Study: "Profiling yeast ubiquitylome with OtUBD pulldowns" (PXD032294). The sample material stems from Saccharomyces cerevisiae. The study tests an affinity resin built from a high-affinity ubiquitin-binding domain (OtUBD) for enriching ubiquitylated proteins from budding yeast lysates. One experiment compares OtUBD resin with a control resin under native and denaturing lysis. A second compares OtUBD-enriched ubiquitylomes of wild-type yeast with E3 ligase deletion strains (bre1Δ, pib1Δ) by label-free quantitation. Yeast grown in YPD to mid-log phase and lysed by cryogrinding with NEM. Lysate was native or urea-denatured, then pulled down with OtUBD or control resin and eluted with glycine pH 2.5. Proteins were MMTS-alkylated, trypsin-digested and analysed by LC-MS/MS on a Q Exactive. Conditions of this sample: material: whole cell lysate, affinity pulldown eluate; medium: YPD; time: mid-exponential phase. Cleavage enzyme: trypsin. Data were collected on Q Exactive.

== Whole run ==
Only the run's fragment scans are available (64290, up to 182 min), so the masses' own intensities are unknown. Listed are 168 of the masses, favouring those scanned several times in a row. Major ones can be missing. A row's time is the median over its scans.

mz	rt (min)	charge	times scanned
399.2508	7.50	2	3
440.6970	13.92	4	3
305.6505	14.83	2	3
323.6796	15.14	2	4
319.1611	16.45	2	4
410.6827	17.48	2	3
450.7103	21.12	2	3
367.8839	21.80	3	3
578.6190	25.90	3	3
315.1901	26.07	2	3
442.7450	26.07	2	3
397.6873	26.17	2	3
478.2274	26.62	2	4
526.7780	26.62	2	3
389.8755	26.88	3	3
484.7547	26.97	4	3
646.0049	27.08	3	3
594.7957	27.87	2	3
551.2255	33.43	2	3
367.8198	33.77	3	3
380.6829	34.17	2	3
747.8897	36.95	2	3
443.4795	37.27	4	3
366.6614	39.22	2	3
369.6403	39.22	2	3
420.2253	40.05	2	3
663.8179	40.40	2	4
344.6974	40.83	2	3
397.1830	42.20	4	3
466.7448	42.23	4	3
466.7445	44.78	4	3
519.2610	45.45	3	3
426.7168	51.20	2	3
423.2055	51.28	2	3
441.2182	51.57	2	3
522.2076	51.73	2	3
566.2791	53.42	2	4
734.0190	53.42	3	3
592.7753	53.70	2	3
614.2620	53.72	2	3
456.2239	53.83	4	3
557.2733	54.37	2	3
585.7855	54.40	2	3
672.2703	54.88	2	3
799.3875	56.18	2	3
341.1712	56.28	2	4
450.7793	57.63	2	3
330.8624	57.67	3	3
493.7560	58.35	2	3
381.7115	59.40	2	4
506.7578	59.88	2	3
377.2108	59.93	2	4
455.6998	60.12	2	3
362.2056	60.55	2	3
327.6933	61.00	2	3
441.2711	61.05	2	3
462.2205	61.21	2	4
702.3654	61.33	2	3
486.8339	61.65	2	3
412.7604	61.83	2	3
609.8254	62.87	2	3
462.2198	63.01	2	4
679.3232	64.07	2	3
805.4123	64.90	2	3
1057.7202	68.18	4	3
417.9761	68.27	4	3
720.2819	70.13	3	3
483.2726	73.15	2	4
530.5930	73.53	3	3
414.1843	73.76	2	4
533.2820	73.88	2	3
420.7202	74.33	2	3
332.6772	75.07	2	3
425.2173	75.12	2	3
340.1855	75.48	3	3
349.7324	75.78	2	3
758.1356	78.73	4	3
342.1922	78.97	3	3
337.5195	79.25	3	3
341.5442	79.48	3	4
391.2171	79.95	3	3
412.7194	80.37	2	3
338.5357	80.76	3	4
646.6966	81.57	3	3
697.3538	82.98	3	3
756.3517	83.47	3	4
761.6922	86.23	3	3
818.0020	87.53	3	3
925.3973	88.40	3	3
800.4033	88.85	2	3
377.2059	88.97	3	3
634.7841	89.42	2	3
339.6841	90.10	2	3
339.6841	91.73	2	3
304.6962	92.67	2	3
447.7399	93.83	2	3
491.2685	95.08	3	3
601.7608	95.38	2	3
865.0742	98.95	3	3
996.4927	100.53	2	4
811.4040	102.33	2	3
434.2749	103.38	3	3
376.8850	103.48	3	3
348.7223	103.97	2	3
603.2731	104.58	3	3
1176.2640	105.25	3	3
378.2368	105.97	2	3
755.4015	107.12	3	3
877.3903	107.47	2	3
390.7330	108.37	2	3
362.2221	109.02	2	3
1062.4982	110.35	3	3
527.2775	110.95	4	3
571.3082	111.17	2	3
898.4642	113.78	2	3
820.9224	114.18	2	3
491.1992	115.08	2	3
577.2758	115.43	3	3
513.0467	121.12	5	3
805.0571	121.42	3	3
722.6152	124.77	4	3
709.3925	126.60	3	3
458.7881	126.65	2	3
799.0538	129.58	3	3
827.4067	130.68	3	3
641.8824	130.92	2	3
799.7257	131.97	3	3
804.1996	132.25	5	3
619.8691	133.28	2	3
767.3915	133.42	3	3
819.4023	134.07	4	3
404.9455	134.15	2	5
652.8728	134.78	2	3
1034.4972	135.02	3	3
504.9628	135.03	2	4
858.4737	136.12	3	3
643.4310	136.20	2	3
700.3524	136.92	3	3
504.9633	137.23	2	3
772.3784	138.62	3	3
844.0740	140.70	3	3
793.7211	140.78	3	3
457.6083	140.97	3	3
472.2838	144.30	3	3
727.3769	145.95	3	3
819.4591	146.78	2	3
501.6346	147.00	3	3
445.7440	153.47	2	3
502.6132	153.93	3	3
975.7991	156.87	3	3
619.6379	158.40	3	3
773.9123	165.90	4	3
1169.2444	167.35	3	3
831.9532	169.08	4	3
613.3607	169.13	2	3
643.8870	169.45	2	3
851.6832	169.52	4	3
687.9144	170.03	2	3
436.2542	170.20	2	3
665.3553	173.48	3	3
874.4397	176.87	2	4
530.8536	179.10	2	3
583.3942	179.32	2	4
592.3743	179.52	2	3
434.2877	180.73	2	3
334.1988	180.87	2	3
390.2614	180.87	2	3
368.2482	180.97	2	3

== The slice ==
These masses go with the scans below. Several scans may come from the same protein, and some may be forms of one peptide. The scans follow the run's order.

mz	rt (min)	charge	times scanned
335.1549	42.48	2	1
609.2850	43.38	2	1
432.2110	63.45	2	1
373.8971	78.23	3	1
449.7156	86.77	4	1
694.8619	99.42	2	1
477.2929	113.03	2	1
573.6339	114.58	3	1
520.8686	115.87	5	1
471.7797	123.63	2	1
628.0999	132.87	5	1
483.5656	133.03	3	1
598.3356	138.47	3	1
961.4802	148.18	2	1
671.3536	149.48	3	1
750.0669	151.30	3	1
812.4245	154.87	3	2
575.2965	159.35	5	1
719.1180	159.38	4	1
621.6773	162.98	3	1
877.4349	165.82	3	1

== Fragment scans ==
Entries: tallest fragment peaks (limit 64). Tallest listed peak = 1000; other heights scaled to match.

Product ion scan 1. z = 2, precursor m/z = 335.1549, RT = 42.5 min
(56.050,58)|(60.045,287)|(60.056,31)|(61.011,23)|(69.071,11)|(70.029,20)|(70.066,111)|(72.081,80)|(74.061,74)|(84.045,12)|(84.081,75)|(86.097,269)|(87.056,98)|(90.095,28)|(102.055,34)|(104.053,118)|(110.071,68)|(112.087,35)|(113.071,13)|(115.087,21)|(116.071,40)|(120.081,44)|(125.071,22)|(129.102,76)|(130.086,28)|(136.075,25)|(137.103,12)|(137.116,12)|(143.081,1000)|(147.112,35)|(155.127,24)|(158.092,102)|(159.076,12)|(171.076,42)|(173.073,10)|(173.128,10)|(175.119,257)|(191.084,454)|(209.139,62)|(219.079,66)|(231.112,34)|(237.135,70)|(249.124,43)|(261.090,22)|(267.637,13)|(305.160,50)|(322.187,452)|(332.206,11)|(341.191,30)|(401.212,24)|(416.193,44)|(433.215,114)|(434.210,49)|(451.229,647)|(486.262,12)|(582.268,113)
Best match: no reliable match

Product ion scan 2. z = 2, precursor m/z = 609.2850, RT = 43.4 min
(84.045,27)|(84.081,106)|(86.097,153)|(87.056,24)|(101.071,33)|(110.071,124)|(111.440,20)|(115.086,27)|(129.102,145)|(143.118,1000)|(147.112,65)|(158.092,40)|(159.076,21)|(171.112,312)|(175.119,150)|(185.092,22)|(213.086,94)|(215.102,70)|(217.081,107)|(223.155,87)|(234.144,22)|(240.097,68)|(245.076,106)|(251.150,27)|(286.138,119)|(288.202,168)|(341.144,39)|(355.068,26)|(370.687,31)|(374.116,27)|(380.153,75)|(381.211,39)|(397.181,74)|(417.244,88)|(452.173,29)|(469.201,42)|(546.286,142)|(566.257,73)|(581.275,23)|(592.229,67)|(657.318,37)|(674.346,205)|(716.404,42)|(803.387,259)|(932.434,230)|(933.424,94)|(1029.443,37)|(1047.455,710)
Best match: AVDEEQEELR
Match probability: 99%
Fragment matches:
  84.045 Imm-E-18
  86.097 Imm-L/I
  101.071 Imm-Q
  143.118 a2
  158.092 y1-17
  171.112 b2
  175.119 y1
  215.102 internal-VD
  217.081 internal-DE-28
  245.076 internal-DE
  286.138 b3
  288.202 y2
  374.116 internal-DEE
  417.244 y3
  546.286 y4
  657.318 y5-17
  674.346 y5
  803.387 y6
  932.434 y7
  1029.443 y8-18
  1047.455 y8

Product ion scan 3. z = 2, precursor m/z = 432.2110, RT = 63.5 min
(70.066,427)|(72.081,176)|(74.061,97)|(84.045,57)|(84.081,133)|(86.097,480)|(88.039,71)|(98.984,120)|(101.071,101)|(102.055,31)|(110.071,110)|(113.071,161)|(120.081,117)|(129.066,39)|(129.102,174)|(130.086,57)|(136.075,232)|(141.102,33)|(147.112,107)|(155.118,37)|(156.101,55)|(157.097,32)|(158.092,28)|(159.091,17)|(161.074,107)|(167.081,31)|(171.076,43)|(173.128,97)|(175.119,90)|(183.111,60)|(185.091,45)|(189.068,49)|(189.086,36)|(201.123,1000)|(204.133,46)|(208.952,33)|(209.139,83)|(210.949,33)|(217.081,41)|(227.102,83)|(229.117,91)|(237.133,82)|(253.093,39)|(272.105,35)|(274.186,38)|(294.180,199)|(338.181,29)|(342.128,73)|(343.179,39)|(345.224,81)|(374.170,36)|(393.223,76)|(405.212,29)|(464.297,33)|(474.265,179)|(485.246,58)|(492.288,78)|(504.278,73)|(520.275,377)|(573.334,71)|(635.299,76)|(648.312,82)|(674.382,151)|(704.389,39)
Best match: DIDPEFK
Match probability: 95%
Fragment matches:
  70.066 Imm-P
  84.045 Imm-E-18
  84.081 Imm-K-17
  86.097 Imm-L/I
  88.039 a1
  102.055 Imm-E
  120.081 Imm-F
  129.102 y1-18
  130.086 y1-17
  147.112 y1
  201.123 a2
  227.102 internal-PE
  229.117 b2
  294.180 y2
  342.128 internal-DPE
  374.170 internal-PEF
  405.212 y3-18
  520.275 y4
  635.299 y5

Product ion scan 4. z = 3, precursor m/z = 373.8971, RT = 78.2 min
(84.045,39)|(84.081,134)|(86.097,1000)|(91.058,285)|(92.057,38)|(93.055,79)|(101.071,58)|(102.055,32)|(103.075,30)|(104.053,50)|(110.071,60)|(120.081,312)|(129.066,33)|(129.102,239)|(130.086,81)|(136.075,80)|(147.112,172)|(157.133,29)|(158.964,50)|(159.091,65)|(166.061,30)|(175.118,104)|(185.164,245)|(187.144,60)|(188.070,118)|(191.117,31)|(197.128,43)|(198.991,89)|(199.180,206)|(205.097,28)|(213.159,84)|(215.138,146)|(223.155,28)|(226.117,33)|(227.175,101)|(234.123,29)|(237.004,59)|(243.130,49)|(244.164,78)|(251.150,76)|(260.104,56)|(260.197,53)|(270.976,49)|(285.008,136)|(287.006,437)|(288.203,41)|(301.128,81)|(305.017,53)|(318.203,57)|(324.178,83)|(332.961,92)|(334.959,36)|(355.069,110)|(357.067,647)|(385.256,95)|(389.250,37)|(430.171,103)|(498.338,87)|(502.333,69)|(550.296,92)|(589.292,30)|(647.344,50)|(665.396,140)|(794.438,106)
Best match: IVLEYLNKK
Match probability: 99%
Fragment matches:
  84.045 Imm-E-18
  84.081 Imm-K-17
  86.097 Imm-L/I
  102.055 Imm-E
  129.102 y1-18
  130.086 y1-17
  136.075 Imm-Y
  147.112 y1
  185.164 a2
  213.159 b2
  389.250 y3
  502.333 y4
  665.396 y5
  794.438 y6

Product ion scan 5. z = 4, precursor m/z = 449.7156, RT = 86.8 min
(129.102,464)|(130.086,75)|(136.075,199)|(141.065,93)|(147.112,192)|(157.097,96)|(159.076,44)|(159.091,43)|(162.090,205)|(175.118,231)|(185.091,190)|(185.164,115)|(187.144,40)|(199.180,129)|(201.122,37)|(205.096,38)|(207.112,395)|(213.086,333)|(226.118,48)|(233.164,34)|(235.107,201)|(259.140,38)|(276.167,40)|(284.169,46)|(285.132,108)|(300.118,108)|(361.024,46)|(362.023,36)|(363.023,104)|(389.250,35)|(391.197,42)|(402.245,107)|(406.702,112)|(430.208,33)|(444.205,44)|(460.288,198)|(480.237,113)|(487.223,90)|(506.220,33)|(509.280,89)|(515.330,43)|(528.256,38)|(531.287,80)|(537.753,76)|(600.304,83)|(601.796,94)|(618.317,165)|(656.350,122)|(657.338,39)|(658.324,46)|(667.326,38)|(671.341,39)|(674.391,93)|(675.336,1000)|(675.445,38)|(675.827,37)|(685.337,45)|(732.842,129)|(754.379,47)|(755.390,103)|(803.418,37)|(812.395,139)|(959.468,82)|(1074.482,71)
Best match: FSPDFKDFHGSEINR
Match probability: 99%
Fragment matches:
  157.097 internal-SP-28
  175.118 y1
  185.091 internal-SP
  207.112 a2
  213.086 internal-PD
  235.107 b2
  276.167 internal-FK
  285.132 internal-FH
  300.118 internal-SPD
  391.197 internal-DFK
  402.245 y3
  406.702 y7^2
  444.205 internal-SEIN
  480.237 y8^2
  506.220 internal-DFKD
  528.256 internal-KDFH
  531.287 y4
  537.753 y9^2
  600.304 y5-18
  601.796 y10^2
  618.317 y5
  675.336 y6
  732.842 y12^2
  812.395 y7
  959.468 y8
  1074.482 y9

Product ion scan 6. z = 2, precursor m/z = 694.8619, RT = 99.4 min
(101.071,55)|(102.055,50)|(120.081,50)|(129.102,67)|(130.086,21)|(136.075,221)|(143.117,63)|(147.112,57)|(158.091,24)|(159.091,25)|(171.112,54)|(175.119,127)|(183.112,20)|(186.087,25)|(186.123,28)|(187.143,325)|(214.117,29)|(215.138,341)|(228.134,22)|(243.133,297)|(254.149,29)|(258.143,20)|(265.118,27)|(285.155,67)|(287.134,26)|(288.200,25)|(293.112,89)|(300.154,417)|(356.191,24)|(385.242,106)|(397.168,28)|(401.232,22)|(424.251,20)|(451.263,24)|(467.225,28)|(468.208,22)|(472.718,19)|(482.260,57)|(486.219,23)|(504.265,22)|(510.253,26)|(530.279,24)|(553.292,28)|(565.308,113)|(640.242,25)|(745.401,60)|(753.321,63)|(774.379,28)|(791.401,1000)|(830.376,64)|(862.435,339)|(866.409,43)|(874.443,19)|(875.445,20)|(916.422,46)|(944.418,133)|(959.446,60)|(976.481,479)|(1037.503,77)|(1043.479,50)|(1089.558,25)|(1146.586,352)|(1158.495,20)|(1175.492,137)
Best match: LEGLNAPENYIR
Match probability: 99%
Fragment matches:
  102.055 Imm-E
  136.075 Imm-Y
  143.117 internal-GL-28
  158.091 y1-17
  171.112 internal-GL
  175.119 y1
  186.087 internal-NA
  215.138 a2
  228.134 internal-LN
  243.133 b2
  285.155 internal-GLN
  288.200 y2
  300.154 b3
  356.191 internal-GLNA
  451.263 y3
  510.253 b5-17
  565.308 y4
  774.379 y6-17
  791.401 y6
  862.435 y7
  959.446 y8-17
  976.481 y8
  1089.558 y9
  1146.586 y10

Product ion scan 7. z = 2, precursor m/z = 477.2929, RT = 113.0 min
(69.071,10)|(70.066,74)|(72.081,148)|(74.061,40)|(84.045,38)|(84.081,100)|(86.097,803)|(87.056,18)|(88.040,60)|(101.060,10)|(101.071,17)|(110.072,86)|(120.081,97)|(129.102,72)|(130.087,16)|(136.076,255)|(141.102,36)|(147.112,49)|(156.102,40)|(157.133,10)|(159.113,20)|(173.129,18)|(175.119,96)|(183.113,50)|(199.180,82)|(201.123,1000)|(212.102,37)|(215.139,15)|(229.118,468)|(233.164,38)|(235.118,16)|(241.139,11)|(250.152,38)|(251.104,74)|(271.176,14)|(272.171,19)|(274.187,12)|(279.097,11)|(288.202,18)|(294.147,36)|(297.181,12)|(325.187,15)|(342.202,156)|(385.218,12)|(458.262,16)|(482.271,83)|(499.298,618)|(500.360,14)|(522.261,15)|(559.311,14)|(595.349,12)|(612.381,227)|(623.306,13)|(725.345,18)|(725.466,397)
Best match: DILLPNIR
Match probability: 99%
Fragment matches:
  70.066 Imm-P
  86.097 Imm-L/I
  87.056 Imm-N
  88.040 a1
  175.119 y1
  201.123 a2
  212.102 internal-PN
  229.118 b2
  250.152 y4^2
  271.176 y2-17
  288.202 y2
  325.187 internal-LPN
  342.202 b3
  385.218 y3-17
  482.271 y4-17
  499.298 y4
  595.349 y5-17
  612.381 y5
  725.466 y6

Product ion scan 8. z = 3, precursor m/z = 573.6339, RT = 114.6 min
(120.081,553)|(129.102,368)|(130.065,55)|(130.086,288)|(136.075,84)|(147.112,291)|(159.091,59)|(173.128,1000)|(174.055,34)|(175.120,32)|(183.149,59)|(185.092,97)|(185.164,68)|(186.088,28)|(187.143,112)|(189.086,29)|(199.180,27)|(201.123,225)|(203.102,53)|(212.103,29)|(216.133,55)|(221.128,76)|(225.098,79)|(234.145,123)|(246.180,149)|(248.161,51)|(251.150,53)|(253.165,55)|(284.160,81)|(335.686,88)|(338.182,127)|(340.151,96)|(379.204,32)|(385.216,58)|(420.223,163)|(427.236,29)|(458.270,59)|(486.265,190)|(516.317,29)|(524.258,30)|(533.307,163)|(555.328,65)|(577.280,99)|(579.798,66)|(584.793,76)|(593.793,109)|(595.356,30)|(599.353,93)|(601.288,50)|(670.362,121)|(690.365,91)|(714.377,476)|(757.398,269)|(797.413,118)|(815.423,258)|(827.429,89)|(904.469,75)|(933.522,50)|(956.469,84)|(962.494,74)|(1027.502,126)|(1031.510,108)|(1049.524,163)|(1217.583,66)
Best match: LRDTIDTFSHIWSK
Match probability: 99%
Fragment matches:
  120.081 Imm-F
  129.102 y1-18
  130.086 y1-17
  147.112 y1
  159.091 Imm-W
  216.133 y2-18
  225.098 internal-SH
  234.145 y2
  251.150 internal-HI
  253.165 b2-17
  335.686 y5^2
  338.182 internal-SHI
  379.204 y6^2
  385.216 b3
  420.223 y3
  458.270 a4
  486.265 b4
  524.258 internal-SHIW
  533.307 y4
  584.793 b10-18^2
  593.793 b10^2
  599.353 b5
  670.362 y5
  714.377 b6
  757.398 y6
  797.413 b7-18
  815.423 b7
  904.469 y7
  962.494 b8
  1031.510 b9-18
  1049.524 b9

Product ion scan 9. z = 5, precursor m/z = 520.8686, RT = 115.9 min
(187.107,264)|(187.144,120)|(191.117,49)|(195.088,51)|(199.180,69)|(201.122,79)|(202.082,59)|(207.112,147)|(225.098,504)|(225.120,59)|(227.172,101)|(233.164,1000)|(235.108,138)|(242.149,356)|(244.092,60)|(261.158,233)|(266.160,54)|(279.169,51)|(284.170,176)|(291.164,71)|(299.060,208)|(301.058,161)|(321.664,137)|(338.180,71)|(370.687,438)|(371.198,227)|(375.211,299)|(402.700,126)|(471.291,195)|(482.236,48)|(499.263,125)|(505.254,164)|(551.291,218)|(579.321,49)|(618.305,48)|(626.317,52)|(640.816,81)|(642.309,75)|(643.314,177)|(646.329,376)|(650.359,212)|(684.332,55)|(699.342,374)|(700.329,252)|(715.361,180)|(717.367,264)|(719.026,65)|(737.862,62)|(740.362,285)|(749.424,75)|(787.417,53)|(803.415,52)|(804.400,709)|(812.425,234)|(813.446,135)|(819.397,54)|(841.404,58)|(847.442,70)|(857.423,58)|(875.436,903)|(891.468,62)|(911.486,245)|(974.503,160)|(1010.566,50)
Best match: LFSVNSIDHIKENEVASAFQSHK
Match probability: 90%
Fragment matches:
  187.107 internal-SV
  201.122 internal-SI
  202.082 internal-NS
  207.112 internal-FS-28
  225.098 internal-SH
  233.164 a2
  235.108 internal-FS
  244.092 internal-EN
  261.158 b2
  266.160 y2-18
  284.170 y2
  371.198 y3
  402.700 y7^2
  482.236 y4-17
  499.263 y4
  646.329 y5
  700.329 y6-17
  717.367 y6
  737.862 y13^2
  804.400 y7
  857.423 y8-18
  875.436 y8
  974.503 y9

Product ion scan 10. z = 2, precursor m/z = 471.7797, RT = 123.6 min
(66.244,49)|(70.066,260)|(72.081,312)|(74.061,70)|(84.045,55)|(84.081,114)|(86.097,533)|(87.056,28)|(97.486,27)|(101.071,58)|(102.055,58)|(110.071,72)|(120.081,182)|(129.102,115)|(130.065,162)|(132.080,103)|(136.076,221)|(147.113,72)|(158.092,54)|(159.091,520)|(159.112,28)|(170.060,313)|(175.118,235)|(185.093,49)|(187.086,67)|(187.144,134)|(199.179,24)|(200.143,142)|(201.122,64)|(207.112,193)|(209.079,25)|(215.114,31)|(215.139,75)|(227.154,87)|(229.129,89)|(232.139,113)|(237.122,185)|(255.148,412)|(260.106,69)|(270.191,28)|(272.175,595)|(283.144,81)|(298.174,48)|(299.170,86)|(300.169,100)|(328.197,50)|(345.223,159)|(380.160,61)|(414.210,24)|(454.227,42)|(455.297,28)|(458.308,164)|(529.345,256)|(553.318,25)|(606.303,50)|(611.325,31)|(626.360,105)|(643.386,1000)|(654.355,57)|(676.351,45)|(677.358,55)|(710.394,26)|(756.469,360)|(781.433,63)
Best match: WLNALLGR
Match probability: 99%
Fragment matches:
  86.097 Imm-L/I
  87.056 Imm-N
  158.092 y1-17
  159.091 Imm-W
  175.118 y1
  215.114 y2-17
  232.139 y2
  272.175 a2
  299.170 internal-LNA
  300.169 b2
  328.197 y3-17
  345.223 y3
  414.210 b3
  458.308 y4
  529.345 y5
  626.360 y6-17
  643.386 y6
  756.469 y7

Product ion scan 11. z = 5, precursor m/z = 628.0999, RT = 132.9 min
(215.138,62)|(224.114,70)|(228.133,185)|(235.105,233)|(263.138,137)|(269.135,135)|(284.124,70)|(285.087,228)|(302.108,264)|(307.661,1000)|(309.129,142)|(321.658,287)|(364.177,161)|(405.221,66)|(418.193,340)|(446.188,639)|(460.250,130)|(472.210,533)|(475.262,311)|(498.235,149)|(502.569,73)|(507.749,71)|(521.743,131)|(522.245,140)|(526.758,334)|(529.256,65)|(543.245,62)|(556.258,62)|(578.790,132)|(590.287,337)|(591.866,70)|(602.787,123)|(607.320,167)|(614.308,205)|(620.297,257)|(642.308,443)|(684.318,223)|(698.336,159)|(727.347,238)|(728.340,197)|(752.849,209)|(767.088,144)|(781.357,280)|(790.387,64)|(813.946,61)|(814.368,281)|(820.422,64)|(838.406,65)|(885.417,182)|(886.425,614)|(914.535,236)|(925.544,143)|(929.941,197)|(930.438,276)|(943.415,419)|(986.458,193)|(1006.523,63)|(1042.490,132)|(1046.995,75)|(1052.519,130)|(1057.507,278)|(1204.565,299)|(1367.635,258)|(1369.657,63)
Best match: GHNHPVWDVSFSPLGHYFATASHDQTAR selected as M+2
Match probability: 99%
Fragment matches:
  235.105 internal-SF
  309.129 b3
  321.658 b6^2
  364.177 y6^2
  405.221 internal-PLGH
  418.193 a4
  446.188 b4
  472.210 b8^2
  475.262 y4
  498.235 internal-PVWD
  521.743 b9^2
  522.245 b9^2 M+1
  529.256 y10^2
  543.245 b5
  556.258 b10-18^2
  590.287 y5
  602.787 y11^2
  620.297 y17^3
  642.308 b6
  684.318 y12^2
  698.336 y19^3
  727.347 y6
  752.849 y13^2
  781.357 y14^2
  814.368 y7
  885.417 y8
  886.425 y16^2
  929.941 y17^2
  930.438 y17^2 M+1
  943.415 b8
  986.458 y9
  1042.490 b9
  1046.995 y19^2
  1057.507 y10
  1204.565 y11
  1367.635 y12

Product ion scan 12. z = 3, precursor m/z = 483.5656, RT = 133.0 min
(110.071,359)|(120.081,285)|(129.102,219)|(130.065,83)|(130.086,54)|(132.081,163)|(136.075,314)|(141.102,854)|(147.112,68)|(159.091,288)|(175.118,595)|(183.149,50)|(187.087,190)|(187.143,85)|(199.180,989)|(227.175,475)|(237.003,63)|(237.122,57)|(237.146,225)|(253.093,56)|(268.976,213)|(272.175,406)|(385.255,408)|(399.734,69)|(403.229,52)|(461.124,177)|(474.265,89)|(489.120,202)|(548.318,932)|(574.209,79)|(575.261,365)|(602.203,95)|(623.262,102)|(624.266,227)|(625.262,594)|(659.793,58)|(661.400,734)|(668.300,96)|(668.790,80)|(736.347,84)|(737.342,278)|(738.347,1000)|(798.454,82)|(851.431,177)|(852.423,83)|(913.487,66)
Best match: LWSC[+45.9877]DHIYPLR
Match probability: 99%
Fragment matches:
  110.071 Imm-H
  136.075 Imm-Y
  159.091 Imm-W
  175.118 y1
  272.175 a2
  385.255 y3
  399.734 y6^2
  489.120 internal-SC[+45.9877]DH
  548.318 y4
  575.261 y9^2
  659.793 y10-17^2
  661.400 y5
  668.300 y10^2
  798.454 y6
  913.487 y7

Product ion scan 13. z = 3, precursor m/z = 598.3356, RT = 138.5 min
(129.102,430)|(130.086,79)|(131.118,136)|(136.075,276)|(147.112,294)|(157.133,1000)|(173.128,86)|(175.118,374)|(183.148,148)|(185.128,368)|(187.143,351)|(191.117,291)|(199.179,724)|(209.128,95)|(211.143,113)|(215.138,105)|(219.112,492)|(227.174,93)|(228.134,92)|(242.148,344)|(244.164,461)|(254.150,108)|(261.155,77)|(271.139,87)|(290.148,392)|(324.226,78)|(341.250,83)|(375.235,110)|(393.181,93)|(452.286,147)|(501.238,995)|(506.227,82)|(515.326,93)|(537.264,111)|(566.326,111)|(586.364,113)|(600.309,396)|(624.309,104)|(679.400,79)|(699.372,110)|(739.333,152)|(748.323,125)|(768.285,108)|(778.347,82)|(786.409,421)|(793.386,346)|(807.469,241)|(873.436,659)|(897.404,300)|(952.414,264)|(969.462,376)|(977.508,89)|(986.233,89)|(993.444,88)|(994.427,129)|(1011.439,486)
Best match: LQPLLQNLSSVVPNDR
Match probability: 99%
Fragment matches:
  175.118 y1
  242.148 b2
  290.148 y2
  324.226 internal-PLL
  452.286 b4
  501.238 y4
  566.326 internal-PLLQN
  600.309 y5
  699.372 y6
  786.409 y7
  807.469 b7
  873.436 y8

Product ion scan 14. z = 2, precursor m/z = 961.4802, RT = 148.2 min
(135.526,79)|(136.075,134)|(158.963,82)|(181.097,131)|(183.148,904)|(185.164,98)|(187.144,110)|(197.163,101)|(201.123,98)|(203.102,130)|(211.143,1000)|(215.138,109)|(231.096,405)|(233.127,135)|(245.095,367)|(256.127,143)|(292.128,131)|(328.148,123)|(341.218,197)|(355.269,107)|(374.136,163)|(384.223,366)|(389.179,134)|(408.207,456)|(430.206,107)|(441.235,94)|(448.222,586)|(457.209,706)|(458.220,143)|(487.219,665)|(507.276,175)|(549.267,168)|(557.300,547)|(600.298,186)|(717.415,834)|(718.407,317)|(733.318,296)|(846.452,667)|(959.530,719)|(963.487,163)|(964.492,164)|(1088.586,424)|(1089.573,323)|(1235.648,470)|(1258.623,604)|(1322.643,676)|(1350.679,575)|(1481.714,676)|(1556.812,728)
Best match: TEPIMDFEIEPIVSSSK
Match probability: 99%
Fragment matches:
  203.102 a2
  231.096 b2
  328.148 b3
  408.207 y4
  441.235 b4
  457.209 internal-PIMD
  507.276 y5
  717.415 y7
  733.318 internal-PIMDFE
  846.452 y8
  959.530 y9
  1088.586 y10
  1235.648 y11
  1350.679 y12
  1481.714 y13

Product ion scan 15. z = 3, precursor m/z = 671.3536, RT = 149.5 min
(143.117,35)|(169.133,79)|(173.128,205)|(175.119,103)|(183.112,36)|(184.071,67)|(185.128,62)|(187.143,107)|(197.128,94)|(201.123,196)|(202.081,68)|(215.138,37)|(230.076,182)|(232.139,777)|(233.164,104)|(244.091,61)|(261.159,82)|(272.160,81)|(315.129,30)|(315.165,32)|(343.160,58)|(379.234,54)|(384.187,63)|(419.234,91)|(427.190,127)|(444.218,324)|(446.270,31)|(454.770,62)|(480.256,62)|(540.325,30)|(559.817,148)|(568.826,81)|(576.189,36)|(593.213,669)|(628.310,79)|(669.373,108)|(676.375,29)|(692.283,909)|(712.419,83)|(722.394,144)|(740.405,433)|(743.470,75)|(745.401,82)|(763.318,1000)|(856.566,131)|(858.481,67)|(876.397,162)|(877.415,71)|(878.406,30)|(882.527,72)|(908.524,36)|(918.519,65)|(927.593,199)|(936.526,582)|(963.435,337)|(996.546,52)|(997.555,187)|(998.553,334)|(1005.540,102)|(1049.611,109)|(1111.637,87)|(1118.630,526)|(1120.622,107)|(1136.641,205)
Best match: LFLGHTAPVISIAVC[+45.9877]PDGR
Match probability: 99%
Fragment matches:
  169.133 internal-PV-28
  173.128 internal-IS-28
  175.119 y1
  183.112 internal-IS-18
  185.128 internal-IA
  197.128 internal-PV
  201.123 internal-IS
  232.139 y2
  233.164 a2
  261.159 b2
  272.160 internal-SIA
  419.234 b8^2
  427.190 y4-17
  444.218 y4
  559.817 b11-18^2
  568.826 b11^2
  576.189 y5-17
  593.213 y5
  628.310 y12-17^2
  669.373 b6
  692.283 y6
  722.394 b7-18
  740.405 b7
  763.318 y7
  876.397 y8
  918.519 b9-18
  936.526 b9
  963.435 y9
  1049.611 b10
  1118.630 b11-18
  1136.641 b11

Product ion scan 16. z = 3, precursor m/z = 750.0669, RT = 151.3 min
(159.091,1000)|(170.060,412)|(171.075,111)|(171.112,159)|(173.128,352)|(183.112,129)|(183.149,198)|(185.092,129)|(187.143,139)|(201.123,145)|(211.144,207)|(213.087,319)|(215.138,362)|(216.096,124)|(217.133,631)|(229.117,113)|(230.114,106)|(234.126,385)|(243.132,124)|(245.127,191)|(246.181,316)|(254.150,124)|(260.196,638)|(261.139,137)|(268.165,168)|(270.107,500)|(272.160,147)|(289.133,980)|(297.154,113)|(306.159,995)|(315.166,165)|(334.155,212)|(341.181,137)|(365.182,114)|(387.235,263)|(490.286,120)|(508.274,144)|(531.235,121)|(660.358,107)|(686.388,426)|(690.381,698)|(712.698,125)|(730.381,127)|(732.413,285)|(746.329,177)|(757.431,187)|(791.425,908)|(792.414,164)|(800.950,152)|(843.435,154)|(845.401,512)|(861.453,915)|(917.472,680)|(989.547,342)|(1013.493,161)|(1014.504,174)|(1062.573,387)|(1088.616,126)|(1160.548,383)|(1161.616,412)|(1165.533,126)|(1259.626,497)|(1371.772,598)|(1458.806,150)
Best match: LGPFPKDEEFVKEIETELK
Match probability: 90%
Fragment matches:
  171.112 b2
  260.196 y2
  268.165 b3
  341.181 internal-PKD
  490.286 y4
  732.413 y6
  746.329 internal-PKDEEF
  843.435 y7-18
  861.453 y7
  917.472 y15^2
  989.547 y8
  1013.493 b9
  1014.504 b9 M+1
  1088.616 y9
  1160.548 b10
  1259.626 b11

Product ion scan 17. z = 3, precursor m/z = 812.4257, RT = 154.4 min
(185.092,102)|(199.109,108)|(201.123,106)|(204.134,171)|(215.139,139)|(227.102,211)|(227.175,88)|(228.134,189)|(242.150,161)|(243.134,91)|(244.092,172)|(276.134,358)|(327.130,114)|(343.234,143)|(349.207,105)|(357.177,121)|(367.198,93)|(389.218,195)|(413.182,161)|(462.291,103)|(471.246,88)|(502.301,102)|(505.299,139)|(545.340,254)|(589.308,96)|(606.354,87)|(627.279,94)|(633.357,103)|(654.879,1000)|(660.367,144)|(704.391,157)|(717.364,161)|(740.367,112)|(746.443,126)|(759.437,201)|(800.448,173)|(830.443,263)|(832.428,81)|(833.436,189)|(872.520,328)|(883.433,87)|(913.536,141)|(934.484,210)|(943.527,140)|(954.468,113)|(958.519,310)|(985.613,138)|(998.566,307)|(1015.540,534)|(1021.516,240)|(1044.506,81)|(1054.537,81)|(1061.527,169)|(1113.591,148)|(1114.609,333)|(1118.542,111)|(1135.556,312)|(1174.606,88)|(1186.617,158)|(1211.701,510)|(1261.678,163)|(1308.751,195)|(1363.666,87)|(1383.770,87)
Best match: TKDMLQLIQDINSTENQLTTK selected as M+1
Match probability: 99%
Fragment matches:
  349.207 y3
  357.177 internal-IQD
  462.291 y4
  589.308 b5
  704.391 y6
  717.364 b6
  830.443 b7
  833.436 y7
  934.484 y8
  943.527 b8
  1021.516 y9
  1118.542 y10-17
  1135.556 y10
  1186.617 b10
  1363.666 y12
Looks chimeric with: FQILSQDTQIFVGPDIQSTIGK [z=3] - y2 204.134, b2 276.134, b3 389.218, b4 502.301, y5 505.299, y6 633.357, y7 746.443, y9 958.519, y10 1015.540, b9 1061.527, y11 1114.609, b10 1174.606, y12 1261.678

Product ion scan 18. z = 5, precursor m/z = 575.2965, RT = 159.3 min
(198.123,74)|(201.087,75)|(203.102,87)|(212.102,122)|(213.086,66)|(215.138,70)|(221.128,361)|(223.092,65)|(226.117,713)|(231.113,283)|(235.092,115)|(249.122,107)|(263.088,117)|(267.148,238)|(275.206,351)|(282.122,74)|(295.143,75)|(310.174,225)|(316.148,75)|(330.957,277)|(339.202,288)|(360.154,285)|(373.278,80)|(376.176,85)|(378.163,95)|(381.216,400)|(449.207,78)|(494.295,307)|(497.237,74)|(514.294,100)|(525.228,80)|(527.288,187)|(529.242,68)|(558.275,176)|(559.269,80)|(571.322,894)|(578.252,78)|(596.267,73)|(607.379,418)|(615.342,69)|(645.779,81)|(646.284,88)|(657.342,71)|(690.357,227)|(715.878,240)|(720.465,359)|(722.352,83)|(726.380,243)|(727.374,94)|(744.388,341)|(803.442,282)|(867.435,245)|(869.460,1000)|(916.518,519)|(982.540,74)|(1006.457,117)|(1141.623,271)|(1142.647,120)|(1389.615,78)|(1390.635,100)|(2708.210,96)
Best match: FTEFAAEIEHDVQTLPQILYHDKK
Match probability: 99%
Fragment matches:
  221.128 a2
  231.113 b2-18
  249.122 b2
  275.206 y2
  339.202 internal-LPQ
  360.154 b3-18
  378.163 b3
  381.216 y9^3
  497.237 a4
  525.228 b4
  527.288 y4
  571.322 y9^2
  578.252 b5-18
  596.267 b5
  615.342 internal-PQILY
  645.779 b11^2
  646.284 b11^2 M+1
  690.357 y5
  803.442 y6
  916.518 y7
  1141.623 y9
  1389.615 b12
Looks chimeric with: GKQSLETIC[+45.9877]LLLAYK [z=3] - y2 310.174, y4 494.295, b5 514.294, y5 607.379, y6 720.465, b7 744.388, y7 869.460, y8 982.540, b9 1006.457

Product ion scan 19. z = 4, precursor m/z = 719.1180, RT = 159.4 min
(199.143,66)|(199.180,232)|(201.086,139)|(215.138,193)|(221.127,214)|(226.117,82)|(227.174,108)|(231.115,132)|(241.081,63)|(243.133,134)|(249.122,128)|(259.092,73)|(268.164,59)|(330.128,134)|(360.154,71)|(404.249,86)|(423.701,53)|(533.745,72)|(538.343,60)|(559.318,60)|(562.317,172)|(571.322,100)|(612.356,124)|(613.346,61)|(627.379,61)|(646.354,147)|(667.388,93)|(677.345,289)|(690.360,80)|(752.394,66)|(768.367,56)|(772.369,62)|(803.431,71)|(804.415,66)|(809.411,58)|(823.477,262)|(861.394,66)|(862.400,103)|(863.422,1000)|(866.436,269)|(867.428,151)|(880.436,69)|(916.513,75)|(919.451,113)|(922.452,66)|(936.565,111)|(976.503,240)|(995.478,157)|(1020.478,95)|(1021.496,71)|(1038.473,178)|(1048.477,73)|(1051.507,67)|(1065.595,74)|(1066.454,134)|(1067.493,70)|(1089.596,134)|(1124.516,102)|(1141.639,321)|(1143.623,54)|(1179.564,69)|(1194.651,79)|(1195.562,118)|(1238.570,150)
Best match: FTEFAAEIEHDVQTLPQILYHDKK selected as M+1
Match probability: 90%
Fragment matches:
  221.127 a2
  231.115 b2-18
  249.122 b2
  360.154 b3-18
  562.317 y9-18^2
  571.322 y9^2
  690.360 y5
  803.431 y6
  916.513 y7
  1020.478 b9-18
  1038.473 b9
  1141.639 y9

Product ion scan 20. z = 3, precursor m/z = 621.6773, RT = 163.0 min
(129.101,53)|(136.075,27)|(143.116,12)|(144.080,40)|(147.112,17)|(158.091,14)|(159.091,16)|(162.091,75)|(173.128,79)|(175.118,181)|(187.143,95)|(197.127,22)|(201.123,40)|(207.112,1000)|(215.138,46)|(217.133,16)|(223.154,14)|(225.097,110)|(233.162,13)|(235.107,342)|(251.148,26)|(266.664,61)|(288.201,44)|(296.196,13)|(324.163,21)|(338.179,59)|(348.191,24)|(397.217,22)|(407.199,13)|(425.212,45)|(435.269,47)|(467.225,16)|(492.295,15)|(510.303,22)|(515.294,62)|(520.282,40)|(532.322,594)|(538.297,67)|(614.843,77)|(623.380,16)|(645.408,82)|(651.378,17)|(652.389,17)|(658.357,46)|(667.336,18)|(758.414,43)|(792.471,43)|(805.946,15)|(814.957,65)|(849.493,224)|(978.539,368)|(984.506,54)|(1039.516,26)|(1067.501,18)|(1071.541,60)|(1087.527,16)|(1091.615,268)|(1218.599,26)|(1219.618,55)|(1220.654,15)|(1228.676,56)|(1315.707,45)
Best match: SFLTVSHLEGFIPFLR
Match probability: 99%
Fragment matches:
  158.091 y1-17
  173.128 internal-TV-28
  175.118 y1
  187.143 internal-LT-28
  197.127 internal-LT-18
  201.123 internal-TV
  207.112 a2
  215.138 internal-LT
  223.154 internal-HL-28
  225.097 internal-SH
  235.107 b2
  251.148 internal-HL
  266.664 y4^2
  288.201 y2
  324.163 internal-VSH
  338.179 internal-SHL
  348.191 b3
  425.212 internal-TVSH
  435.269 y3
  467.225 internal-SHLE
  515.294 y4-17
  532.322 y4
  614.843 y10^2
  645.408 y5
  658.357 y11^2
  758.414 y13^2
  792.471 y6
  805.946 y14-18^2
  814.957 y14^2
  849.493 y7
  978.539 y8
  1071.541 b10
  1091.615 y9
  1218.599 b11
  1228.676 y10
  1315.707 y11

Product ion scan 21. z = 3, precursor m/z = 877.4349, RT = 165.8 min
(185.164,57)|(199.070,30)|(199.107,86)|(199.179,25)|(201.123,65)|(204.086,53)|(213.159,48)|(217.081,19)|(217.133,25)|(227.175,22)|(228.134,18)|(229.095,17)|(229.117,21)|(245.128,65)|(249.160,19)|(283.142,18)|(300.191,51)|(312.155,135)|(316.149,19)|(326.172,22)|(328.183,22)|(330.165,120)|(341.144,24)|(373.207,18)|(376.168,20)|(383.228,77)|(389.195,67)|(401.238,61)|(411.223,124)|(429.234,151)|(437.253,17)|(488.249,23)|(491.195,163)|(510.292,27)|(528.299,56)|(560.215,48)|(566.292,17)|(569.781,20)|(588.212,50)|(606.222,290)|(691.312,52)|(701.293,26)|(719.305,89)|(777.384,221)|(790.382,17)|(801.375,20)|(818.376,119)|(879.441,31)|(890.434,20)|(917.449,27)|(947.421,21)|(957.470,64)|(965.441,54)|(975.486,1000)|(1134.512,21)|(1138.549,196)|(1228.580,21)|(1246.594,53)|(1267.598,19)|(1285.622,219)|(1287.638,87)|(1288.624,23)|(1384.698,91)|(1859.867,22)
Best match: ESLVVPFMDDIVFYPTPNEVYR
Match probability: 99%
Fragment matches:
  185.164 internal-LV-28
  199.070 b2-18
  199.107 internal-PT
  201.123 internal-SL
  213.159 internal-LV
  217.081 b2
  217.133 internal-PF-28
  229.117 internal-DI
  245.128 internal-PF
  300.191 internal-SLV
  312.155 b3-18
  330.165 b3
  341.144 internal-PNE
  376.168 internal-PFM
  389.195 y6^2
  401.238 a4
  411.223 b4-18
  429.234 b4
  437.253 y3
  488.249 y8^2
  491.195 internal-PFMD
  510.292 b5-18
  528.299 b5
  566.292 y4
  569.781 y9^2
  606.222 internal-PFMDD
  719.305 internal-PFMDDI
  777.384 y6
  957.470 y8-18
  975.486 y8
  1138.549 y9
  1228.580 b11-18
  1246.594 b11
  1267.598 y10-18
  1285.622 y10
  1384.698 y11

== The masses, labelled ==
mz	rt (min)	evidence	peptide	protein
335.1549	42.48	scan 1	unknown	-
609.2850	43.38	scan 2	AVDEEQEELR	UTP20
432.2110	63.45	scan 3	DIDPEFK	NVJ2
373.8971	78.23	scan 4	IVLEYLNKK	TAF5
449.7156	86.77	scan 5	FSPDFKDFHGSEINR	TAF5
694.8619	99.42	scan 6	LEGLNAPENYIR	TAF5
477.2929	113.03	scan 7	DILLPNIR	UTP20
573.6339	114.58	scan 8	LRDTIDTFSHIWSK	UTP20
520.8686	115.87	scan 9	LFSVNSIDHIKENEVASAFQSHK	TAF5
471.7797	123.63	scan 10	WLNALLGR	NVJ2
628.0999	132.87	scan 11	GHNHPVWDVSFSPLGHYFATASHDQTAR selected as M+2	TAF5
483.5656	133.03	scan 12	LWSC[+45.9877]DHIYPLR	TAF5
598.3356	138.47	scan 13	LQPLLQNLSSVVPNDR	SYO1
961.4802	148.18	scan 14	TEPIMDFEIEPIVSSSK	NVJ2
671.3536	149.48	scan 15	LFLGHTAPVISIAVC[+45.9877]PDGR	TAF5
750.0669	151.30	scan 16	LGPFPKDEEFVKEIETELK	TAF5
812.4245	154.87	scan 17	TKDMLQLIQDINSTENQLTTK selected as M+1	NVJ2
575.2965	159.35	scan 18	FTEFAAEIEHDVQTLPQILYHDKK	UTP20
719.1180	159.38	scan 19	FTEFAAEIEHDVQTLPQILYHDKK selected as M+1	UTP20
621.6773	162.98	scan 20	SFLTVSHLEGFIPFLR	UTP20
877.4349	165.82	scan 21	ESLVVPFMDDIVFYPTPNEVYR	NVJ2

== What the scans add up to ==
- Scans 2, 7, 8, 18, 19 and 20: 5 peptides of U3 small nucleolar RNA-associated protein 20 (UTP20, P35194). These scans cover residues 63-86, 736-749, 1396-1403, 1885-1900 and 2398-2407 of its 2493 residues.
- Scans 3, 10, 14, 17 and 21: 5 peptides of Nucleus-vacuole junction protein 2 (NVJ2, Q06833). These scans cover residues 62-68, 289-317, 446-462 and 482-503 of its 770 residues.
- Scans 4, 5, 6, 9, 11, 12, 15 and 16: 8 peptides of SAGA complex/transcription factor TFIID complex subunit TAF5 (TAF5, P38129). These scans cover residues 63-71, 143-154, 204-241, 319-337, 565-603 and 646-664 of its 798 residues.